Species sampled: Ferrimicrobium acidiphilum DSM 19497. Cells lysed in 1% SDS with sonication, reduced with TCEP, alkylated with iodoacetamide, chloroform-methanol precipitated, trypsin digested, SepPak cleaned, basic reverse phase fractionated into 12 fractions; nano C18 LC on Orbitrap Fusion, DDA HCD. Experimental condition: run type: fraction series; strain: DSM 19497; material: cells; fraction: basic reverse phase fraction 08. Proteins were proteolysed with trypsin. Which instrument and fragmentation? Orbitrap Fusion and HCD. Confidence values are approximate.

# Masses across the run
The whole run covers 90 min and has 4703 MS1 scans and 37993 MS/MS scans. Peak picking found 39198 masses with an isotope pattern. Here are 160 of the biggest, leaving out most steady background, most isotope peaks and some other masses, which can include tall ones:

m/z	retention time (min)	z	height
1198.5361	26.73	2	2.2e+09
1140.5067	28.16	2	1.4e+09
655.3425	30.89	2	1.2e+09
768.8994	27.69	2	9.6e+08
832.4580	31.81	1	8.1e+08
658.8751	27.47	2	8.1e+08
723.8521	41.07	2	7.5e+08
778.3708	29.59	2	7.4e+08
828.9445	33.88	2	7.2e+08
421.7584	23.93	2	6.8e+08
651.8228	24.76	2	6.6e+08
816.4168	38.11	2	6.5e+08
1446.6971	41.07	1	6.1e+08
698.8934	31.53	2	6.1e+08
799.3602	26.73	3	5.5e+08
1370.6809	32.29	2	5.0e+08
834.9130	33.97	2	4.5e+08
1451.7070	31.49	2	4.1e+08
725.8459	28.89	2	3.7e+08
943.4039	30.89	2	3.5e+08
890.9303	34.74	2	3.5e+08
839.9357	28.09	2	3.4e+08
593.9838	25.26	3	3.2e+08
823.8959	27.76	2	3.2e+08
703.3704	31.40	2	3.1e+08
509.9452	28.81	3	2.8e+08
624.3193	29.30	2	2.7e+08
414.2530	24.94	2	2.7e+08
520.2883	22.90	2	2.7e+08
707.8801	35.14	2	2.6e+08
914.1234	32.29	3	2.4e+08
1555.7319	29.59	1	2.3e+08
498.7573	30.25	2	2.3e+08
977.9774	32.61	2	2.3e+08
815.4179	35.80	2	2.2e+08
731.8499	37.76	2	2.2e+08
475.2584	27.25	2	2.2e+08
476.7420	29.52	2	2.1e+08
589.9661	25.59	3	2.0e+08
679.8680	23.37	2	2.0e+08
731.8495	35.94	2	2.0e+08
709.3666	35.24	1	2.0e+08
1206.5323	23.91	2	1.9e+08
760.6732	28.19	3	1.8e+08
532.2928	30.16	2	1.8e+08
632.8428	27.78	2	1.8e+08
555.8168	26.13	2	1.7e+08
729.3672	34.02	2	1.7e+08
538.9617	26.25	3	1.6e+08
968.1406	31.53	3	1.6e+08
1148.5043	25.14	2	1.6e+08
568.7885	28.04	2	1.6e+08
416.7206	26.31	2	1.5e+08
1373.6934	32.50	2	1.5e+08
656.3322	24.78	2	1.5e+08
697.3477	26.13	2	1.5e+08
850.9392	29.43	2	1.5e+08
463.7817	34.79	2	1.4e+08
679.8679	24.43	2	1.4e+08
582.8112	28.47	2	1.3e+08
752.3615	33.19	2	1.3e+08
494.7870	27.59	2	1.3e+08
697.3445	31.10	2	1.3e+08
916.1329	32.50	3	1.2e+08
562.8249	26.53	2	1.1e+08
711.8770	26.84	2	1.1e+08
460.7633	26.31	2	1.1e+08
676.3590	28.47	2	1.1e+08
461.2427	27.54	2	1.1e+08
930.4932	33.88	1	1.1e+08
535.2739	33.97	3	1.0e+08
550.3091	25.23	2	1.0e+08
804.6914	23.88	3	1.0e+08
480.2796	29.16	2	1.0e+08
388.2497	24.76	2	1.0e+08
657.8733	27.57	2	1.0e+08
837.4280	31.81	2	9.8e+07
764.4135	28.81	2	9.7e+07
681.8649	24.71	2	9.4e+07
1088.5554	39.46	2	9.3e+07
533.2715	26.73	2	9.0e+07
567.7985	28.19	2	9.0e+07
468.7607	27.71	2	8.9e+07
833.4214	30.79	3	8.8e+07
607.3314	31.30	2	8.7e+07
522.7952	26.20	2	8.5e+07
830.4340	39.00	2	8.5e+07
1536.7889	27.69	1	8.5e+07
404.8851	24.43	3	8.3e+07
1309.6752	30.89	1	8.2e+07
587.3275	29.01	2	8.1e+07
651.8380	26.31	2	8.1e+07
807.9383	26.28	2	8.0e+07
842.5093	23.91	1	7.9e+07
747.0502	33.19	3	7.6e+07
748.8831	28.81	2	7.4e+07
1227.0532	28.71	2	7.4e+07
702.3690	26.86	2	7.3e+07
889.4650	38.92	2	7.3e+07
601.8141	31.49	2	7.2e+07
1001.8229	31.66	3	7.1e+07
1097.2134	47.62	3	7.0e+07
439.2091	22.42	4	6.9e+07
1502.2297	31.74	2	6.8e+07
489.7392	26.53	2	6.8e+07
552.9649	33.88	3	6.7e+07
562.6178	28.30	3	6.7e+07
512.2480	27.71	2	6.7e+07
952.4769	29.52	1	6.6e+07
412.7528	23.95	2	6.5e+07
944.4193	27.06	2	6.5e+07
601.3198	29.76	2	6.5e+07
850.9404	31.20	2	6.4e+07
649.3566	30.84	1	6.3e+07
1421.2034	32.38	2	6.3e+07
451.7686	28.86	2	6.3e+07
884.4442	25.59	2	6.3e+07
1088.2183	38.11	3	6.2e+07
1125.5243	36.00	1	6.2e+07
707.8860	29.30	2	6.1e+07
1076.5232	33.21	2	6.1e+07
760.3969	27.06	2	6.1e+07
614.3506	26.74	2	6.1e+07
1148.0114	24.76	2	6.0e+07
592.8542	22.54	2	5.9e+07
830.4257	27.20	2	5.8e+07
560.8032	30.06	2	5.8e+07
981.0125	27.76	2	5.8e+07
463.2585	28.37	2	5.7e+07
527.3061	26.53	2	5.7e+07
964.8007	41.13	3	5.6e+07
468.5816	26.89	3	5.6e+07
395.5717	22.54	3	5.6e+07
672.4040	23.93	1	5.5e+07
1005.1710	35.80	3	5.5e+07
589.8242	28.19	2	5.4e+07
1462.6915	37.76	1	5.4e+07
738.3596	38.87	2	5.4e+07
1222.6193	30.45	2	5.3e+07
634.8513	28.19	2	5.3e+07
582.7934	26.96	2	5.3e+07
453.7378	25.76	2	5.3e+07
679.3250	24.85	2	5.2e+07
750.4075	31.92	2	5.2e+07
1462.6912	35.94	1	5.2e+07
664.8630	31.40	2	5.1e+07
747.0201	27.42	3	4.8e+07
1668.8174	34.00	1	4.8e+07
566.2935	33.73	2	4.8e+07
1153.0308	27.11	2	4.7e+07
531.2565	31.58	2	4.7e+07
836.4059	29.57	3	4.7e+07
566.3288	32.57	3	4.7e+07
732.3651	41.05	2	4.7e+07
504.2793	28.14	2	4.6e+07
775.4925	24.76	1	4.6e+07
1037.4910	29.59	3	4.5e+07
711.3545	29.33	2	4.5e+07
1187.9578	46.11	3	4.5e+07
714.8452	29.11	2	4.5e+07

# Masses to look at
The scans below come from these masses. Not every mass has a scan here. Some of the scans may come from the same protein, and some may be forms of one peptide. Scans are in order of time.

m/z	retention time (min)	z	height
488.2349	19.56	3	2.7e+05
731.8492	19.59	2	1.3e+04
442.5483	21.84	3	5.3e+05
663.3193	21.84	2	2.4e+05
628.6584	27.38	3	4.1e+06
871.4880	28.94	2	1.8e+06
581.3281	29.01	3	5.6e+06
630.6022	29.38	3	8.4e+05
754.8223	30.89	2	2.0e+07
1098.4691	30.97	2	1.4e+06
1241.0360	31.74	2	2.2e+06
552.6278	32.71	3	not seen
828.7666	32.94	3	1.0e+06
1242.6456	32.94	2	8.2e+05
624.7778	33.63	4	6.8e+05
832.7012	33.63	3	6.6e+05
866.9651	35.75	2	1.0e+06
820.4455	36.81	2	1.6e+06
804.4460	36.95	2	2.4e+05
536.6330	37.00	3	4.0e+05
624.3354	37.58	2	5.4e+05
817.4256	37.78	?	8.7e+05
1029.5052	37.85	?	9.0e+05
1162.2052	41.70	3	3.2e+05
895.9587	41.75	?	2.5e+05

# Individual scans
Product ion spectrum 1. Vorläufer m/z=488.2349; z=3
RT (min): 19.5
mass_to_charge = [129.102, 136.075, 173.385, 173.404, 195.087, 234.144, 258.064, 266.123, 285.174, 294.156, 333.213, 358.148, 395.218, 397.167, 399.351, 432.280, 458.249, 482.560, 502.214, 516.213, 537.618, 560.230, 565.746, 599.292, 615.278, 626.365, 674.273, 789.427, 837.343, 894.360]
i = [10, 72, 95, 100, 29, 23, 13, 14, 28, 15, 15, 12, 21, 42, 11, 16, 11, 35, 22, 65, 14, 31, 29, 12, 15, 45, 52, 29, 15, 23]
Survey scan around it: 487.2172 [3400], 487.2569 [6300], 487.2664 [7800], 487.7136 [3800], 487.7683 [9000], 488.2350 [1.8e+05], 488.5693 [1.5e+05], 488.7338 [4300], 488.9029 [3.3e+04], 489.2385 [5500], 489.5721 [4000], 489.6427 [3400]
Peaks accounted for:
ion	m/z
y2 +SK	234.144
y3 +V	333.213
y4 +V	432.280
y5++ +H	285.174
y6 +G	626.365
y7 +Y	789.427
y7++	395.218
y10++ +MYN	599.292
b2 +HG	195.087
b3 +A	266.123
b4 +M	397.167
b5 +Y	560.230
b6 +N	674.273
b7 +Y	837.343
b8 +G	894.360
b9++ +H	516.213
b10++ +V	565.746
b11++ +V	615.278
y1-H2O	129.102
parent-NH3+++	482.560
internal GHV	294.156
imm. Y	136.075
Candidate: HGAMYNYGHVVSK (high)
Protein: cytochrome-c oxidase (ctaC2, A0A0D8FR91)

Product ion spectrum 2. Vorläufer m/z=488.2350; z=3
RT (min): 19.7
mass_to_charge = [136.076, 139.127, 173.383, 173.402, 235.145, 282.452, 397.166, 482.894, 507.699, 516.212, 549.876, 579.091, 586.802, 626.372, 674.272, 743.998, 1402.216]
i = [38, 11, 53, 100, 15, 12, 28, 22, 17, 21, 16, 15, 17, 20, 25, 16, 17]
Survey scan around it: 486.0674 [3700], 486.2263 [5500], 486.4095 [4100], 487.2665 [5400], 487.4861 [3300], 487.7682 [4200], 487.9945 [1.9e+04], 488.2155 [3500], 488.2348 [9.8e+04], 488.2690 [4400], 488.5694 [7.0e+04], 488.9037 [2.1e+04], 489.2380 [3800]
The same precursor as scan 1 and at about the same time. Recurring here: scan 1's b4, b6, b9++ and y6.
Peaks accounted for:
ion	m/z
y6	626.372
b4	397.166
b6 +YN	674.272
b9++ +YGH	516.212
b9-NH3++	507.699
imm. Y	136.076
Candidate: HGAMYNYGHVVSK (fairly high)
Protein: cytochrome-c oxidase (ctaC2, A0A0D8FR91)

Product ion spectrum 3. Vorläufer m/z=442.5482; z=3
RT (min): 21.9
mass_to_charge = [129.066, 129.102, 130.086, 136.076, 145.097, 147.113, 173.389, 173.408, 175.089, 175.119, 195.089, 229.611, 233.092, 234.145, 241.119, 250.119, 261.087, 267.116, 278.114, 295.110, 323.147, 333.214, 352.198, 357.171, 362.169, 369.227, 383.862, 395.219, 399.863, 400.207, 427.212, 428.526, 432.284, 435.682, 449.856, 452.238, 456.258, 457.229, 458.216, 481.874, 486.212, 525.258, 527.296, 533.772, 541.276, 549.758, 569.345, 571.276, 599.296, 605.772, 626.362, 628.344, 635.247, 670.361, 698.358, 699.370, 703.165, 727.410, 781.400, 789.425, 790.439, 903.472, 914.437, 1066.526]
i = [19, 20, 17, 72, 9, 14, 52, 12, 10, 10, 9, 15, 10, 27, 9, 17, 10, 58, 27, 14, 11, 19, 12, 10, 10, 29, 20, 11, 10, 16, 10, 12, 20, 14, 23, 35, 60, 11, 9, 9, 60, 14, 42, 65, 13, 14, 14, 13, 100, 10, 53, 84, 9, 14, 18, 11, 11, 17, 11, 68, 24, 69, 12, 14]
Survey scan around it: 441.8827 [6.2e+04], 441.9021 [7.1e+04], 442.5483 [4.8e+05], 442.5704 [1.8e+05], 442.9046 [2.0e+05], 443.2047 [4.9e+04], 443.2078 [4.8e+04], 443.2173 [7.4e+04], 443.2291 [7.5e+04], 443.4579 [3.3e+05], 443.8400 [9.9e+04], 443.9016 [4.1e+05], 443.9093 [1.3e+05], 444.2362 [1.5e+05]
Compared with scan 1, the neutral mass is about 137.06 Da lighter. Recurring here: that scan's y2, y3, y4, y6, y7, y7++ and y10++. Shifted by that mass: scan 1's b3 to 129.066 (b2 here).
Peaks accounted for:
ion	m/z
y1 +K	147.113
y2 +S	234.145
y3 +V	333.214
y4 +V	432.284
y5 +H	569.345
y6 +G	626.362
y7 +Y	789.425
y7++	395.219
y8 +N	903.472
y8++	452.238
y9 +Y	1066.526
y9++	533.772
y10++ +M	599.296
y10+++	399.863
b2 +GA	129.066
y1-H2O	129.102
y1-NH3	130.086
y9-NH3++	525.258
internal GH	195.089
internal YN-CO	250.119
internal MY-CO	267.116
internal YN	278.114
internal MY	295.110
imm. Y	136.076
Candidate: GAMYNYGHVVSK (high)
Protein: cytochrome-c oxidase (ctaC2, A0A0D8FR91)

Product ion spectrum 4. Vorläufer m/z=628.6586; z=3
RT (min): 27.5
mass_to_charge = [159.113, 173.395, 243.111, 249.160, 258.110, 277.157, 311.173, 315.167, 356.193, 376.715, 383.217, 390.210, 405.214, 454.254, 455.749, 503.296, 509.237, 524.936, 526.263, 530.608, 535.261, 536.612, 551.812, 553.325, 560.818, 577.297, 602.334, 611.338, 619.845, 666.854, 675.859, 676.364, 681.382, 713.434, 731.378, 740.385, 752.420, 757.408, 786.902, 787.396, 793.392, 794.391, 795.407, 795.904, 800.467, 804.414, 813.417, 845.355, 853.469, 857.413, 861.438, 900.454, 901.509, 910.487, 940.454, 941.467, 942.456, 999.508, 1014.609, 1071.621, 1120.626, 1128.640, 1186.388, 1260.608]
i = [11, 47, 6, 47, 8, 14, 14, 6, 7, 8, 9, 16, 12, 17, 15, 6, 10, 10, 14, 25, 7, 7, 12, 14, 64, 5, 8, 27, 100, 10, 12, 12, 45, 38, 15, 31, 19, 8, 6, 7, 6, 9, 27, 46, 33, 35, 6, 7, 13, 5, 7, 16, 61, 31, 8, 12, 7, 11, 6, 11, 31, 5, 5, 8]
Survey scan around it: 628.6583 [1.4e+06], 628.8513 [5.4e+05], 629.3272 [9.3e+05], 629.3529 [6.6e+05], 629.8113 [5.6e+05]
Peaks accounted for:
ion	m/z
y3 +HAR	383.217
y4 +A	454.254
y5 +V	553.325
y7 +GA	681.382
y8 +A	752.420
y8++	376.715
y9 +T	853.469
y10 +G	910.487
y10++	455.749
y12 +PL	1120.626
y12++	560.818
y13++ +T	611.338
y14++ +E	675.859
y15++ +E	740.385
y16++ +Q	804.414
y16+++	536.612
b2 +YL	277.157
b3 +Q	405.214
b12	1260.608
y12-H2O++	551.812
y13-H2O++	602.334
y14-H2O++	666.854
y15-H2O++	731.378
y16-H2O++	795.407
y16-NH3++	795.904
a2	249.160
internal QE	258.110
y14++ isotope	676.364
Candidate: YLQEETPLGTAGAVAHAR (high)
Protein: D-glycero-alpha-D-manno-heptose 1-phosphate guanylyltransferase (hddC2, A0A0D8FXH3)
Probably mixed in: QGGITSPIIGASR, 2+, precursor 628.85. Ions: b3 243.111, b4 356.193, y4 390.210, y5 503.296, y7 713.434, y8 800.467, y9 901.509, y11 1071.621, y12 1128.640

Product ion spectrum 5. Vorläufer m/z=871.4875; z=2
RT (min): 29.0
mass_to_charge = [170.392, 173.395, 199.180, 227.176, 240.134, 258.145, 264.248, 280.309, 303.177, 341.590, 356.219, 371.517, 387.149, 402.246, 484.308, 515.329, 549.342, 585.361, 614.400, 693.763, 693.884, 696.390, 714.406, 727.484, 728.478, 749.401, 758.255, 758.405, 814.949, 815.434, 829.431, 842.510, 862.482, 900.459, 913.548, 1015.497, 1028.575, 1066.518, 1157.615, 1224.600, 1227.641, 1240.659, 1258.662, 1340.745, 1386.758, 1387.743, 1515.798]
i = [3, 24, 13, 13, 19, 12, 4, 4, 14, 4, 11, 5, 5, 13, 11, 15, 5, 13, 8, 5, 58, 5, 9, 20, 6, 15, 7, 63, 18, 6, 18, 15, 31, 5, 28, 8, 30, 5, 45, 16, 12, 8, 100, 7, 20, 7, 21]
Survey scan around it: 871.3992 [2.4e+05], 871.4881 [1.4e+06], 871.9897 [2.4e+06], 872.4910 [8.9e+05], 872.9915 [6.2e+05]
Peaks accounted for:
ion	m/z
y3 +GAR	303.177
y4 +V	402.246
y5 +I	515.329
y6 +V	614.400
y7 +L	727.484
y8 +D	842.510
y9 +A	913.548
y10 +D	1028.575
y11 +E	1157.615
y12 +T	1258.662
y13 +K	1386.758
y13++	693.884
y14 +E	1515.798
y14++	758.405
y15++ +I	814.949
b2 +II	227.176
b3 +E	356.219
b4 +K	484.308
b5 +T	585.361
b6 +E	714.406
b7 +D	829.431
b8 +A	900.459
b9 +D	1015.497
b11 +LV	1227.641
b12 +I	1340.745
y12-H2O	1240.659
y14-H2O++	749.401
b6-H2O	696.390
a2	199.180
parent-H2O++	862.482
internal EK-H2O	240.134
internal EK	258.145
Candidate: IIEKTEDADLVIVGAR (high)
Protein: Universal stress proteinc (FEAC_14980, A0A0D8FUD6)

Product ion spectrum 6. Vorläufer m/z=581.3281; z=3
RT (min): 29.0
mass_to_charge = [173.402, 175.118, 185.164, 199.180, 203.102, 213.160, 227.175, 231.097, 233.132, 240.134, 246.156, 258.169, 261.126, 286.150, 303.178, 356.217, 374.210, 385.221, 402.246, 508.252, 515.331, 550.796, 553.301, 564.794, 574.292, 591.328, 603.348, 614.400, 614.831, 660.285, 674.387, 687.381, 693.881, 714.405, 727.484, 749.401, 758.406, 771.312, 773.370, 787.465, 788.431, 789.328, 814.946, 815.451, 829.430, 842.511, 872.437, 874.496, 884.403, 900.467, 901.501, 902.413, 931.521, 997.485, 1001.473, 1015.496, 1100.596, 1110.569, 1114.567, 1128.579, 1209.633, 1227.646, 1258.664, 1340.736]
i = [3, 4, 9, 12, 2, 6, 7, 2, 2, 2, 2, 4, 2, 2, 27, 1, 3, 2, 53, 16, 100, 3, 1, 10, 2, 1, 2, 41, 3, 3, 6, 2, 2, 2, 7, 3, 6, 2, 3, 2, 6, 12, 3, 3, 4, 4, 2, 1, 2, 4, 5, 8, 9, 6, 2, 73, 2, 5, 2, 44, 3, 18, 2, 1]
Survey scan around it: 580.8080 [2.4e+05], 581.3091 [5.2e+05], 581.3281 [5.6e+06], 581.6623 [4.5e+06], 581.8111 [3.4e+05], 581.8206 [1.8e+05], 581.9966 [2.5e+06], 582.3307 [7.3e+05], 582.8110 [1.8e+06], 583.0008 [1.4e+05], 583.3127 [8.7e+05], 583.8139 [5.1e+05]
The same neutral mass as scan 5, at another charge and at about the same time. Shared peaks include scan 5's y5, y6, y7, y8, y12, y13++, y14++ and y15++.
Peaks accounted for:
ion	m/z
y1 +R	175.118
y2 +A	246.156
y3 +G	303.178
y4 +V	402.246
y5 +I	515.331
y5++	258.169
y6 +V	614.400
y7 +L	727.484
y8 +D	842.511
y12	1258.664
y13++ +K	693.881
y14++ +E	758.406
y15++ +I	814.946
b2 +II	227.175
b3 +E	356.217
b6 +KTE	714.405
b7 +D	829.430
b8 +A	900.467
b9 +D	1015.496
b9++	508.252
b10 +L	1128.579
b10++	564.794
b11 +V	1227.646
b12 +I	1340.736
y3-NH3	286.150
y4-NH3	385.221
y14-H2O++	749.401
b9-H2O	997.485
b10-H2O	1110.569
b11-H2O	1209.633
a2	199.180
internal LV-CO	185.164
internal TE-CO	203.102
internal LV	213.160
internal TE	231.097
y15++ isotope	815.451
Candidate: IIEKTEDADLVIVGAR (high)
Protein: Universal stress proteinc (FEAC_14980, A0A0D8FUD6)

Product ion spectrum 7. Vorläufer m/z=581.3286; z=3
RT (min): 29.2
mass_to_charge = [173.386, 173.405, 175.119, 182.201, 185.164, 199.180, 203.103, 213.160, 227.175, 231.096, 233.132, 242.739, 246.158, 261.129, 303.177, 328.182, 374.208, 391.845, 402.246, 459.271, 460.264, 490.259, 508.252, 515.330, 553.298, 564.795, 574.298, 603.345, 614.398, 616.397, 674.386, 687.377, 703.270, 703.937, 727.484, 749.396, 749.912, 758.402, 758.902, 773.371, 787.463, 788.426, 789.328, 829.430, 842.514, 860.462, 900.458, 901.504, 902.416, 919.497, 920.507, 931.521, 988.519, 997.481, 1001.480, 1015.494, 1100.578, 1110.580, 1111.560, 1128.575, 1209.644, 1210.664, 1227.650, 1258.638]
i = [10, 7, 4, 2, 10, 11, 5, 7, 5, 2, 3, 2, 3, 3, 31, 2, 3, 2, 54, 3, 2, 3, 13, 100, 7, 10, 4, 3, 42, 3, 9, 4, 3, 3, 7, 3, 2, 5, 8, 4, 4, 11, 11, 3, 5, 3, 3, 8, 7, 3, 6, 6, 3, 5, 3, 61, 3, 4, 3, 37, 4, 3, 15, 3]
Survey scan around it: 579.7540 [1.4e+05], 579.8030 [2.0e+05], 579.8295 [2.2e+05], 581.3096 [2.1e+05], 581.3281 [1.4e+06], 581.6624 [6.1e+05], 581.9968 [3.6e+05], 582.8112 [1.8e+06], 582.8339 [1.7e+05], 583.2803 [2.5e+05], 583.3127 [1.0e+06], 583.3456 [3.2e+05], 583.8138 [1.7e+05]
The same precursor as scan 6 and at about the same time. Shared peaks include scan 6's y2, y3, y4, y5, y6, y7, y8 and y14++.
Peaks accounted for:
ion	m/z
y1 +R	175.119
y2 +A	246.158
y3 +G	303.177
y4 +V	402.246
y5 +I	515.330
y6 +V	614.398
y7 +L	727.484
y8 +D	842.514
y14++	758.402
b2 +II	227.175
b7	829.430
b8 +A	900.458
b9 +D	1015.494
b9++	508.252
b10 +L	1128.575
b10++	564.795
b11 +V	1227.650
y14-H2O++	749.396
b9-H2O	997.481
b10-H2O	1110.580
b10-NH3	1111.560
b11-H2O	1209.644
a2	199.180
a10	1100.578
internal LV-CO	185.164
internal TE-CO	203.103
internal LV	213.160
internal TE	231.096
y14++ isotope	758.902
Candidate: IIEKTEDADLVIVGAR (high)
Protein: Universal stress proteinc (FEAC_14980, A0A0D8FUD6)

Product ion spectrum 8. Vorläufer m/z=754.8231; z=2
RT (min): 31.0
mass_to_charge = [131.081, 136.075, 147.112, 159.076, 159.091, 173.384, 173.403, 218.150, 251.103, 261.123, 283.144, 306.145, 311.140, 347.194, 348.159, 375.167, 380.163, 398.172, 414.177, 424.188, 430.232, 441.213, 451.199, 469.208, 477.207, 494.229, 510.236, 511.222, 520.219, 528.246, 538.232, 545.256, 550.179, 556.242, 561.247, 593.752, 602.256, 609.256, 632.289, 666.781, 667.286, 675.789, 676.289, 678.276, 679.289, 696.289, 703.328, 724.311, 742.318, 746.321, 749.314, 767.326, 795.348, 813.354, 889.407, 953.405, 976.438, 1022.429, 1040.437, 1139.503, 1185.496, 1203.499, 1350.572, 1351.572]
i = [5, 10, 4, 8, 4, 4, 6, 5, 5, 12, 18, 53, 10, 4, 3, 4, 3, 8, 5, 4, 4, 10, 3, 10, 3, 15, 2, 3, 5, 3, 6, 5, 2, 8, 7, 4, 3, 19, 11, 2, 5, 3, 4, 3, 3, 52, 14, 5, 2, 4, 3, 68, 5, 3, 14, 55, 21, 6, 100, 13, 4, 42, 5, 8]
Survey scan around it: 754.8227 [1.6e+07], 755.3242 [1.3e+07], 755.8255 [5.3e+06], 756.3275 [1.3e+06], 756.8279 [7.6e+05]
Peaks accounted for:
ion	m/z
y1 +K	147.112
y2 +A	218.150
y3 +E	347.194
y4 +M[Oxidation]	494.229
y5 +N[Deamidated]	609.256
y6 +S	696.289
y7 +A	767.326
y8 +W	953.405
y8++	477.207
y9 +S	1040.437
y10 +Y	1203.499
y10++	602.256
y11 +F	1350.572
y11++	675.789
b2 +SA	159.076
b3 +F	306.145
b4 +Y	469.208
b5 +S	556.242
b6 +W	742.318
b7 +A	813.354
y4-CH4SO	430.232
y5-CH4SO	545.256
y6-CH4SO	632.289
y6-H2O	678.276
y7-CH4SO	703.328
y7-H2O	749.314
y8-CH4SO	889.407
y9-CH4SO	976.438
y9-H2O	1022.429
y10-CH4SO	1139.503
y10-H2O	1185.496
y11-H2O++	666.781
b4-H2O	451.199
b5-H2O	538.232
b6-H2O	724.311
b7-H2O	795.348
a2	131.081
a4	441.213
a5	528.246
internal YS	251.103
internal FY-CO	283.144
internal FY	311.140
internal FYS-H2O	380.163
internal FYS	398.172
imm. Y	136.075
imm. W	159.091
y11++ isotope	676.289
y11 isotope	1351.572
Candidate: SAFYSWASN[Deamidated]M[Oxidation]EAK (high)
Protein: cytochrome-c oxidase (ctaC2, A0A0D8FR91)

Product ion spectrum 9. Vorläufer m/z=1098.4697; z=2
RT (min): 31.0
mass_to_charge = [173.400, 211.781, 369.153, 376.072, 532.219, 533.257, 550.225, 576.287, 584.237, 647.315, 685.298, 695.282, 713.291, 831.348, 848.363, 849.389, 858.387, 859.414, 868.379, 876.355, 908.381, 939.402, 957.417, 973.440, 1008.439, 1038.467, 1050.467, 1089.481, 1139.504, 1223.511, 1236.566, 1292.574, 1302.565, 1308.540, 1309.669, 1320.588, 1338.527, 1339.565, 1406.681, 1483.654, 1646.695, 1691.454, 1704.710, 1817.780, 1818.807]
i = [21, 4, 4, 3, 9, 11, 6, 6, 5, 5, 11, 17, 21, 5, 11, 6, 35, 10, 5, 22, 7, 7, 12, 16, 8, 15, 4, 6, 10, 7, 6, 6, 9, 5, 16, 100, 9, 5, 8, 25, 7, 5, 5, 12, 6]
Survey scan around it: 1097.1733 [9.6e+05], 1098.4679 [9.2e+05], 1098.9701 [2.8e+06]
Peaks accounted for:
ion	m/z
y6	647.315
y9 +DPN	973.440
y12 +PSY	1320.588
y13 +Y	1483.654
y17	1817.780
b7	550.225
b8 +Y	713.291
b9 +Y	876.355
b12 +PSY	1223.511
b13 +D	1338.527
b19++	957.417
y12-H2O	1302.565
b7-H2O	532.219
b8-H2O	695.282
a8	685.298
a9	848.363
internal PNGHAV	576.287
Candidate: YSGAGGGYYPSYDPNGHAVTY (fairly high)
Protein: cytochrome-c oxidase (ctaC2, A0A0D8FR91)

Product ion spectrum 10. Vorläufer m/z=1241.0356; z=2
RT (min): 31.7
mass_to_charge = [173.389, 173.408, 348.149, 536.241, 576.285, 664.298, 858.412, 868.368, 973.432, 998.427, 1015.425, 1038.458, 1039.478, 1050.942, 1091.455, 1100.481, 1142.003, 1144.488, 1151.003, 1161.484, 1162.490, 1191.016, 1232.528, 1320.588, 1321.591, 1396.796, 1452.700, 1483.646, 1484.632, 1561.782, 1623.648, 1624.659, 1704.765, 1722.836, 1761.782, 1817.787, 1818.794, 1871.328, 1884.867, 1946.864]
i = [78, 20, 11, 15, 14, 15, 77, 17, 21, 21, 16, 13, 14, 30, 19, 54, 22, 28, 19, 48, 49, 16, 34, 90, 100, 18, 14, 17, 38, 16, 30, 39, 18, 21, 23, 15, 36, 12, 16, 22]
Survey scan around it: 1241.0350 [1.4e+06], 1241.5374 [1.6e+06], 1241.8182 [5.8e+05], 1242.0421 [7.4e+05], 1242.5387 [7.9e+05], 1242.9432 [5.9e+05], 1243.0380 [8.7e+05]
Relative to scan 9, the neutral mass is about 285.13 Da heavier. Recurring here: that scan's y9, y12, y13 and y17. Moved by the same mass: that scan's b8 to 998.427 (b11 here), b9 to 1161.484 (b12 here), b13 to 1623.648 (b16 here).
Peaks accounted for:
ion	m/z
y8	858.412
y9 +D	973.432
y12 +PSY	1320.588
y13 +Y	1483.646
y17	1817.787
y22++	1142.003
b5	536.241
b7 +GA	664.298
b11	998.427
b12 +Y	1161.484
b16	1623.648
b22-NH3++	1091.455
parent-NH3++	1232.528
b12 isotope	1162.490
y12 isotope	1321.591
b16 isotope	1624.659
Candidate: TPSYSGAGGGYYPSYDPNGHAVTY (fairly high)
Protein: cytochrome-c oxidase (ctaC2, A0A0D8FR91)

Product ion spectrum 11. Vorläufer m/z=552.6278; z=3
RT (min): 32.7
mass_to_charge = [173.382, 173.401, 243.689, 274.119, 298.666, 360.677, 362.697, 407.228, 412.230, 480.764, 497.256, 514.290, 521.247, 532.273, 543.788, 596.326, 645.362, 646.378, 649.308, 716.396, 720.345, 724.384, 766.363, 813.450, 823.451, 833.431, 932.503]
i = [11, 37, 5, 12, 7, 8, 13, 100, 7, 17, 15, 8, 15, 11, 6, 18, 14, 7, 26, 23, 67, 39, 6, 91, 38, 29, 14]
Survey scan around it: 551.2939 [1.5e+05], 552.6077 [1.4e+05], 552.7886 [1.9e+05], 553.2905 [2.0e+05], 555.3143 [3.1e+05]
Peaks accounted for:
ion	m/z
y3 +QW[Dioxidation]R	521.247
y4 +Q	649.308
y5 +A	720.345
y5++	360.677
y6 +I	833.431
y7 +V	932.503
b4	497.256
b5 +V	596.326
b5++	298.666
b6 +Q	724.384
b6++	362.697
b7 +V	823.451
b7++	412.230
Candidate: HM[Oxidation]LVVQVIAQQW[Dioxidation]R (fairly high)
Protein: cytochrome-c oxidase (ctaC2, A0A0D8FR91)

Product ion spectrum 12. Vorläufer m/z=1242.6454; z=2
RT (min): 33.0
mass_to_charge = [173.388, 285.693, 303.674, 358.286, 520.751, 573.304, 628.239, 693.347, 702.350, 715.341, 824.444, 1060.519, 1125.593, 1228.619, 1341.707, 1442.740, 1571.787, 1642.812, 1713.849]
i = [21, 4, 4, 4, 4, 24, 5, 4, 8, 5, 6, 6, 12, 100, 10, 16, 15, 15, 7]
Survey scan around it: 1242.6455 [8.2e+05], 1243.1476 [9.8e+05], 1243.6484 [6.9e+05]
Peaks accounted for:
ion	m/z
y5	573.304
y6 +E	702.350
y10	1060.519
y12 +PA	1228.619
y13 +I	1341.707
y14 +T	1442.740
y15 +Q[Deamidated]	1571.787
y16 +A	1642.812
y17 +A	1713.849
b9-H2O	824.444
b12-H2O	1125.593
Candidate: IITVADGTAAQ[Deamidated]TIPASGTIEPATER (fairly high)
Protein: Macrolide export protein MacA (macA, A0A0D8FQC7)

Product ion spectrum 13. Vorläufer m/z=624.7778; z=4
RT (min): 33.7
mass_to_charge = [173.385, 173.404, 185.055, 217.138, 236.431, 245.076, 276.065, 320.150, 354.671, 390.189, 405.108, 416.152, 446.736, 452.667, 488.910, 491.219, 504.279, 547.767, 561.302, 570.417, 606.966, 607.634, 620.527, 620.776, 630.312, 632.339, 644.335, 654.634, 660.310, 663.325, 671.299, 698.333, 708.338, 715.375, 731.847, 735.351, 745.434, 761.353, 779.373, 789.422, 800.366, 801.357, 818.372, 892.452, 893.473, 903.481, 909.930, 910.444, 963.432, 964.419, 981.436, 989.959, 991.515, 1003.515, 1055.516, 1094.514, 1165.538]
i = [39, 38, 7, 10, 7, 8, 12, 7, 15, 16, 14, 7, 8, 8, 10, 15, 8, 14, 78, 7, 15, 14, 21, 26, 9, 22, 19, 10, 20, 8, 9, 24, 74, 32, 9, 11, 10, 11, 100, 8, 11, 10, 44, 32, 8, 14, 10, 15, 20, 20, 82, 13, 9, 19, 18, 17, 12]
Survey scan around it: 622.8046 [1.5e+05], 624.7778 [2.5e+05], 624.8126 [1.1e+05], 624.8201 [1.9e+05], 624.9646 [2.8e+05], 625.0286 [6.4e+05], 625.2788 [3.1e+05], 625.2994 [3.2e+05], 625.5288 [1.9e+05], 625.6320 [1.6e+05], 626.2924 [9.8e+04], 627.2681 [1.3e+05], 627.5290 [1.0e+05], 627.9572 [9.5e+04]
Peaks accounted for:
ion	m/z
y7	789.422
y8 +N	903.481
y12++	663.325
y13++ +H	731.847
y16++ +GIW	909.930
y16+++	606.966
y17++ +C[Carbamidomethyl]	989.959
y17+++	660.310
b2 +C[Carbamidomethyl]D	276.065
b3 +E	405.108
y17-NH3++	981.436
parent-NH3++++	620.527
parent-NH3++++ isotope	620.776
Candidate: C[Carbamidomethyl]DELC[Carbamidomethyl]GIWHGAMYNYGHVVSK (fairly high)
Protein: cytochrome-c oxidase (ctaC2, A0A0D8FR91)
Probably mixed in: IGEEGQGFYIAM[Oxidation]GTLDR, 3+, precursor 624.97. Ions: y4 504.279, y5 561.302, b7 671.299, y6 708.338, y7 779.373, b8 818.372, y8 892.452, y9 1055.516, b10 1094.514

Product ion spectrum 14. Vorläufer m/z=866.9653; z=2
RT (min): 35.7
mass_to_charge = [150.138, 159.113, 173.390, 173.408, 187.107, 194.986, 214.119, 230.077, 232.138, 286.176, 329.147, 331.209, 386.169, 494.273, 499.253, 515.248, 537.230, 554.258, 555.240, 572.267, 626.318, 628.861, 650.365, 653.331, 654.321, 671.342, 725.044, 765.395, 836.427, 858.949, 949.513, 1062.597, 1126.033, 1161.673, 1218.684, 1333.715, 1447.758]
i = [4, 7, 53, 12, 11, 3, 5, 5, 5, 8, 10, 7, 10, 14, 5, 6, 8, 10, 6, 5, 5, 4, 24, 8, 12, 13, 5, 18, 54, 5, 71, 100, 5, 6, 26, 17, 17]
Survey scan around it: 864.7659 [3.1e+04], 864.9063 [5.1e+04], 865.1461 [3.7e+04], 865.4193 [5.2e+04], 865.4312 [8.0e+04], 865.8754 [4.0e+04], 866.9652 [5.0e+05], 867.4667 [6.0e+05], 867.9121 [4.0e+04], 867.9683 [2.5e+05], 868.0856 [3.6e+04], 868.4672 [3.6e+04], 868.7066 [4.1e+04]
Peaks accounted for:
ion	m/z
y2 +GR	232.138
y3 +V	331.209
y4 +Y	494.273
y6 +GV	650.365
y7 +D	765.395
y8 +A	836.427
y9 +I	949.513
y10 +I	1062.597
y11 +V	1161.673
y12 +G	1218.684
y13 +D	1333.715
y14 +N	1447.758
b2 +SV	187.107
b3 +V	286.176
b5 +ND	515.248
b6 +G	572.267
b7 +V	671.342
b6-H2O	554.258
b6-NH3	555.240
b7-H2O	653.331
b7-NH3	654.321
a2	159.113
internal VN	214.119
internal ND	230.077
internal VND	329.147
internal VNDG	386.169
Candidate: SVVNDGVIIADGVYVGR (high)
Protein: D-glycero-alpha-D-manno-heptose 1-phosphate guanylyltransferase (hddC2, A0A0D8FXH3)

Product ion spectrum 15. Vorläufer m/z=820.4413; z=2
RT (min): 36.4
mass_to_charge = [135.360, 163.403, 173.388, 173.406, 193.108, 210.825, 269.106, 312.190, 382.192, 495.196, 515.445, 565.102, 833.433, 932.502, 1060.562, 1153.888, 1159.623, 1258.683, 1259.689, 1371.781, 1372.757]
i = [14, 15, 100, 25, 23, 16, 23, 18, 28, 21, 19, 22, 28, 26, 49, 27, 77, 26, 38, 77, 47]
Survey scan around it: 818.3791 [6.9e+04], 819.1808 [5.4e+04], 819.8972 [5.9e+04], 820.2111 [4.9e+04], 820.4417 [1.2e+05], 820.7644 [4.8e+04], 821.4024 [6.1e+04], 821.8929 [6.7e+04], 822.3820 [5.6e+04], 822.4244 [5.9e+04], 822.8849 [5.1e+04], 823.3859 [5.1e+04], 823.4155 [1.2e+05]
Peaks accounted for:
ion	m/z
y6	833.433
y7 +V	932.502
y8 +Q	1060.562
y9 +V	1159.623
y10 +V	1258.683
y11 +L	1371.781
b2 +HM	269.106
b3 +L	382.192
y10 isotope	1259.689
Candidate: HMLVVQVIAQQW[Dioxidation]R (medium)
Protein: cytochrome-c oxidase (ctaC2, A0A0D8FR91), if the peptide is right

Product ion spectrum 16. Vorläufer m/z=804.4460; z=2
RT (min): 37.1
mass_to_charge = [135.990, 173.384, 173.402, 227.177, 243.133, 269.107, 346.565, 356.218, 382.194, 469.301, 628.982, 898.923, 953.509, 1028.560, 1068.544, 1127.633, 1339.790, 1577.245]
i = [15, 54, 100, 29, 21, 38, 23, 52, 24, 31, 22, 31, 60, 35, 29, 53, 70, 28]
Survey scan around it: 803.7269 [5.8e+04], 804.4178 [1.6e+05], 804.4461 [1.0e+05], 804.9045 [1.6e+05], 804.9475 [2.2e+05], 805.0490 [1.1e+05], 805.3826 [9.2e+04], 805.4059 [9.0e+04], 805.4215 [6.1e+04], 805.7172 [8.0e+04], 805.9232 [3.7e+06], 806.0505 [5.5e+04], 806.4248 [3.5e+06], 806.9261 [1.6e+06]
Peaks accounted for:
ion	m/z
y8	1028.560
y9 +V	1127.633
y11 +LV	1339.790
b2 +HM	269.107
b3 +L	382.194
Candidate: HMLVVQVIAQQWR (fairly high)
Protein: cytochrome-c oxidase (ctaC2, A0A0D8FR91)

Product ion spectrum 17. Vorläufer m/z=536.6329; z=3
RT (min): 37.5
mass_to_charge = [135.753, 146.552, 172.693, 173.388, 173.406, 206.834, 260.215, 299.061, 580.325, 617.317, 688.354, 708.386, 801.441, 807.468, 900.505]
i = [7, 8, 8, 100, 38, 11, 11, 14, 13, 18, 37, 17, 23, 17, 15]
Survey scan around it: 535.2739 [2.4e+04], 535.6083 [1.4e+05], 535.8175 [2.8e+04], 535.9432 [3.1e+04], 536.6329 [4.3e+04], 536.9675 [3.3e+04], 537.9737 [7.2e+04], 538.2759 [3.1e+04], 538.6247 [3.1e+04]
Peaks accounted for:
ion	m/z
y4	617.317
y5 +A	688.354
y6 +I	801.441
y7 +V	900.505
b5	580.325
b6 +Q	708.386
b7 +V	807.468
Candidate: HMLVVQVIAQQWR (fairly high)
Protein: cytochrome-c oxidase (ctaC2, A0A0D8FR91)

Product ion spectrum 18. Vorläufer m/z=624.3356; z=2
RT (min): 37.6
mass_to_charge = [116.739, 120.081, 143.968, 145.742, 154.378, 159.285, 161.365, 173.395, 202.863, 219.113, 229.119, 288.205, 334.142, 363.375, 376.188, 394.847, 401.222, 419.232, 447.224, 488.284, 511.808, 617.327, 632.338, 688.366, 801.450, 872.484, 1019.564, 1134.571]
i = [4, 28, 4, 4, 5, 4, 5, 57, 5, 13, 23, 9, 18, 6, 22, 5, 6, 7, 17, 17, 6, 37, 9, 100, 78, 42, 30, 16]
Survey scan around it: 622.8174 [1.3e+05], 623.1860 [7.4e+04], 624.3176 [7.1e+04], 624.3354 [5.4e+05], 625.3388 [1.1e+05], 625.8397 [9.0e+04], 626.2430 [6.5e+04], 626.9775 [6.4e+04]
Peaks accounted for:
ion	m/z
y2 +LR	288.205
y4 +AE	488.284
y5 +E	617.327
y6 +A	688.366
y7 +L	801.450
y7++	401.222
y8 +A	872.484
y9 +F	1019.564
y10 +D	1134.571
b2 +LD	229.119
b3 +F	376.188
b4 +A	447.224
a4	419.232
internal FA	219.113
internal DFA	334.142
imm. F	120.081
Candidate: LDFALAEAELR (high)
Protein: Universal stress proteinc (FEAC_14980, A0A0D8FUD6)

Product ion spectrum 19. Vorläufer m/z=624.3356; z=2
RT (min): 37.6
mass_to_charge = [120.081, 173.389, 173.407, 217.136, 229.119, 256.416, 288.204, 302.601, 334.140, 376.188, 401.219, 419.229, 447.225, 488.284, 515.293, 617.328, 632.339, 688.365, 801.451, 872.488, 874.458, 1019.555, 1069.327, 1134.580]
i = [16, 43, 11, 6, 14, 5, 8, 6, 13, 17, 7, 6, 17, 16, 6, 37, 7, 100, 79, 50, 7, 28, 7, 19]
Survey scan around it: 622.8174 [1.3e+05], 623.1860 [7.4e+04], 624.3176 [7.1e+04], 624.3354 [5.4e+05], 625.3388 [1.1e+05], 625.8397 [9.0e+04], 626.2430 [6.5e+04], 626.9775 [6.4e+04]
Same precursor as scan 18 and at about the same time. Shared peaks include that scan's y2, y4, y5, y6, y7, y8, y9 and y10.
Peaks accounted for:
ion	m/z
y2 +LR	288.204
y4 +AE	488.284
y5 +E	617.328
y6 +A	688.365
y7 +L	801.451
y8 +A	872.488
y9 +F	1019.555
y10 +D	1134.580
b2 +LD	229.119
b3 +F	376.188
b4 +A	447.225
a4	419.229
internal DFA	334.140
imm. F	120.081
Candidate: LDFALAEAELR (high)
Protein: Universal stress proteinc (FEAC_14980, A0A0D8FUD6)

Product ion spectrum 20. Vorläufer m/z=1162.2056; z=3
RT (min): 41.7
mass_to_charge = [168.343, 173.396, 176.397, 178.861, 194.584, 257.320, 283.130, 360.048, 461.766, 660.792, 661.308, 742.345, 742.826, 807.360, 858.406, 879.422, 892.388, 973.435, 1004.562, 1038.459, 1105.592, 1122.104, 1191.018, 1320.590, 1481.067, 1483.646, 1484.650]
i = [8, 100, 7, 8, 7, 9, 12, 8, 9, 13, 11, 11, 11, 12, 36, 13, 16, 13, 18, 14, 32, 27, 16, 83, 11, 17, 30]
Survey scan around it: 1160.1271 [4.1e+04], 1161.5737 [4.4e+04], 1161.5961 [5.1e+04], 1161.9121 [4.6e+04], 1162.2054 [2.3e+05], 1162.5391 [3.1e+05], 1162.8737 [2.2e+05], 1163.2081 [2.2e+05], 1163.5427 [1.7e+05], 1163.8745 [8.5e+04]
Relative to scan 10, this peptide measures about 1003.54 Da heavier. Recurring here: scan 10's y8, y9, y12 and y13.
Peaks accounted for:
ion	m/z
y2 +TY	283.130
y8	858.406
y9 +D	973.435
y12 +PSY	1320.590
y12++	660.792
y13 +Y	1483.646
b9	1004.562
b10 +T	1105.592
y13 isotope	1484.650
Candidate: LLPPFATTYTPSYSGAGGGYYPSYDPNGHAVTY (low)
Protein: cytochrome-c oxidase (ctaC2, A0A0D8FR91), if the peptide is right

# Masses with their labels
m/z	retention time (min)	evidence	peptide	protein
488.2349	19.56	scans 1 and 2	HGAMYNYGHVVSK	ctaC2
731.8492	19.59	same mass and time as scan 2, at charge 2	HGAMYNYGHVVSK	ctaC2
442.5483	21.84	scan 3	GAMYNYGHVVSK	ctaC2
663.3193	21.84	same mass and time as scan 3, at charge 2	GAMYNYGHVVSK	ctaC2
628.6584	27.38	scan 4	YLQEETPLGTAGAVAHAR	hddC2
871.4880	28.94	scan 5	IIEKTEDADLVIVGAR	Universal stress proteinc (A0A0D8FUD6)
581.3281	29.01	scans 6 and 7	IIEKTEDADLVIVGAR	Universal stress proteinc (A0A0D8FUD6)
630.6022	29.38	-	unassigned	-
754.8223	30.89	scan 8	SAFYSWASN[Deamidated]M[Oxidation]EAK	ctaC2
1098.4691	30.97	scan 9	YSGAGGGYYPSYDPNGHAVTY	ctaC2
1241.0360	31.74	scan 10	TPSYSGAGGGYYPSYDPNGHAVTY	ctaC2
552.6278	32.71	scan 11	HM[Oxidation]LVVQVIAQQW[Dioxidation]R	ctaC2
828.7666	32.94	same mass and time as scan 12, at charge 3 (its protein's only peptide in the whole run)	IITVADGTAAQ[Deamidated]TIPASGTIEPATER	macA (rests on one peptide)
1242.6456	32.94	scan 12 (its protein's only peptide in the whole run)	IITVADGTAAQ[Deamidated]TIPASGTIEPATER	macA (rests on one peptide)
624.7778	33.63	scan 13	C[Carbamidomethyl]DELC[Carbamidomethyl]GIWHGAMYNYGHVVSK	ctaC2
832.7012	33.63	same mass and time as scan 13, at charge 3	C[Carbamidomethyl]DELC[Carbamidomethyl]GIWHGAMYNYGHVVSK	ctaC2
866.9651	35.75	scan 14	SVVNDGVIIADGVYVGR	hddC2
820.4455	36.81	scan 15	HMLVVQVIAQQW[Dioxidation]R (uncertain)	ctaC2, if the peptide is right
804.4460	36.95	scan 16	HMLVVQVIAQQWR	ctaC2
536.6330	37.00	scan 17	HMLVVQVIAQQWR	ctaC2
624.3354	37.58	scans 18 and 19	LDFALAEAELR	Universal stress proteinc (A0A0D8FUD6)
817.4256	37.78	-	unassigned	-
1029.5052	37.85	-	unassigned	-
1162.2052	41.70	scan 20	LLPPFATTYTPSYSGAGGGYYPSYDPNGHAVTY (uncertain)	ctaC2, if the peptide is right
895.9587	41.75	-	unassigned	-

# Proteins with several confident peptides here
- Scans 1, 2, 3, 8, 9, 10, 11, 13, 16 and 17: 7 peptides of cytochrome-c oxidase (ctaC2, A0A0D8FR91). These scans cover residues 150-162, 233-266 and 282-305 of its 305 residues. Scans 15 and 20 may belong here too.
- Scans 4 and 14: 2 peptides of D-glycero-alpha-D-manno-heptose 1-phosphate guanylyltransferase (hddC2, A0A0D8FXH3). These scans cover residues 76-93 and 331-347 of its 838 residues.
- Scans 5, 6, 7, 18 and 19: 2 peptides of Universal stress proteinc (FEAC_14980, A0A0D8FUD6). These scans cover residues 23-33 and 97-112 of its 142 residues.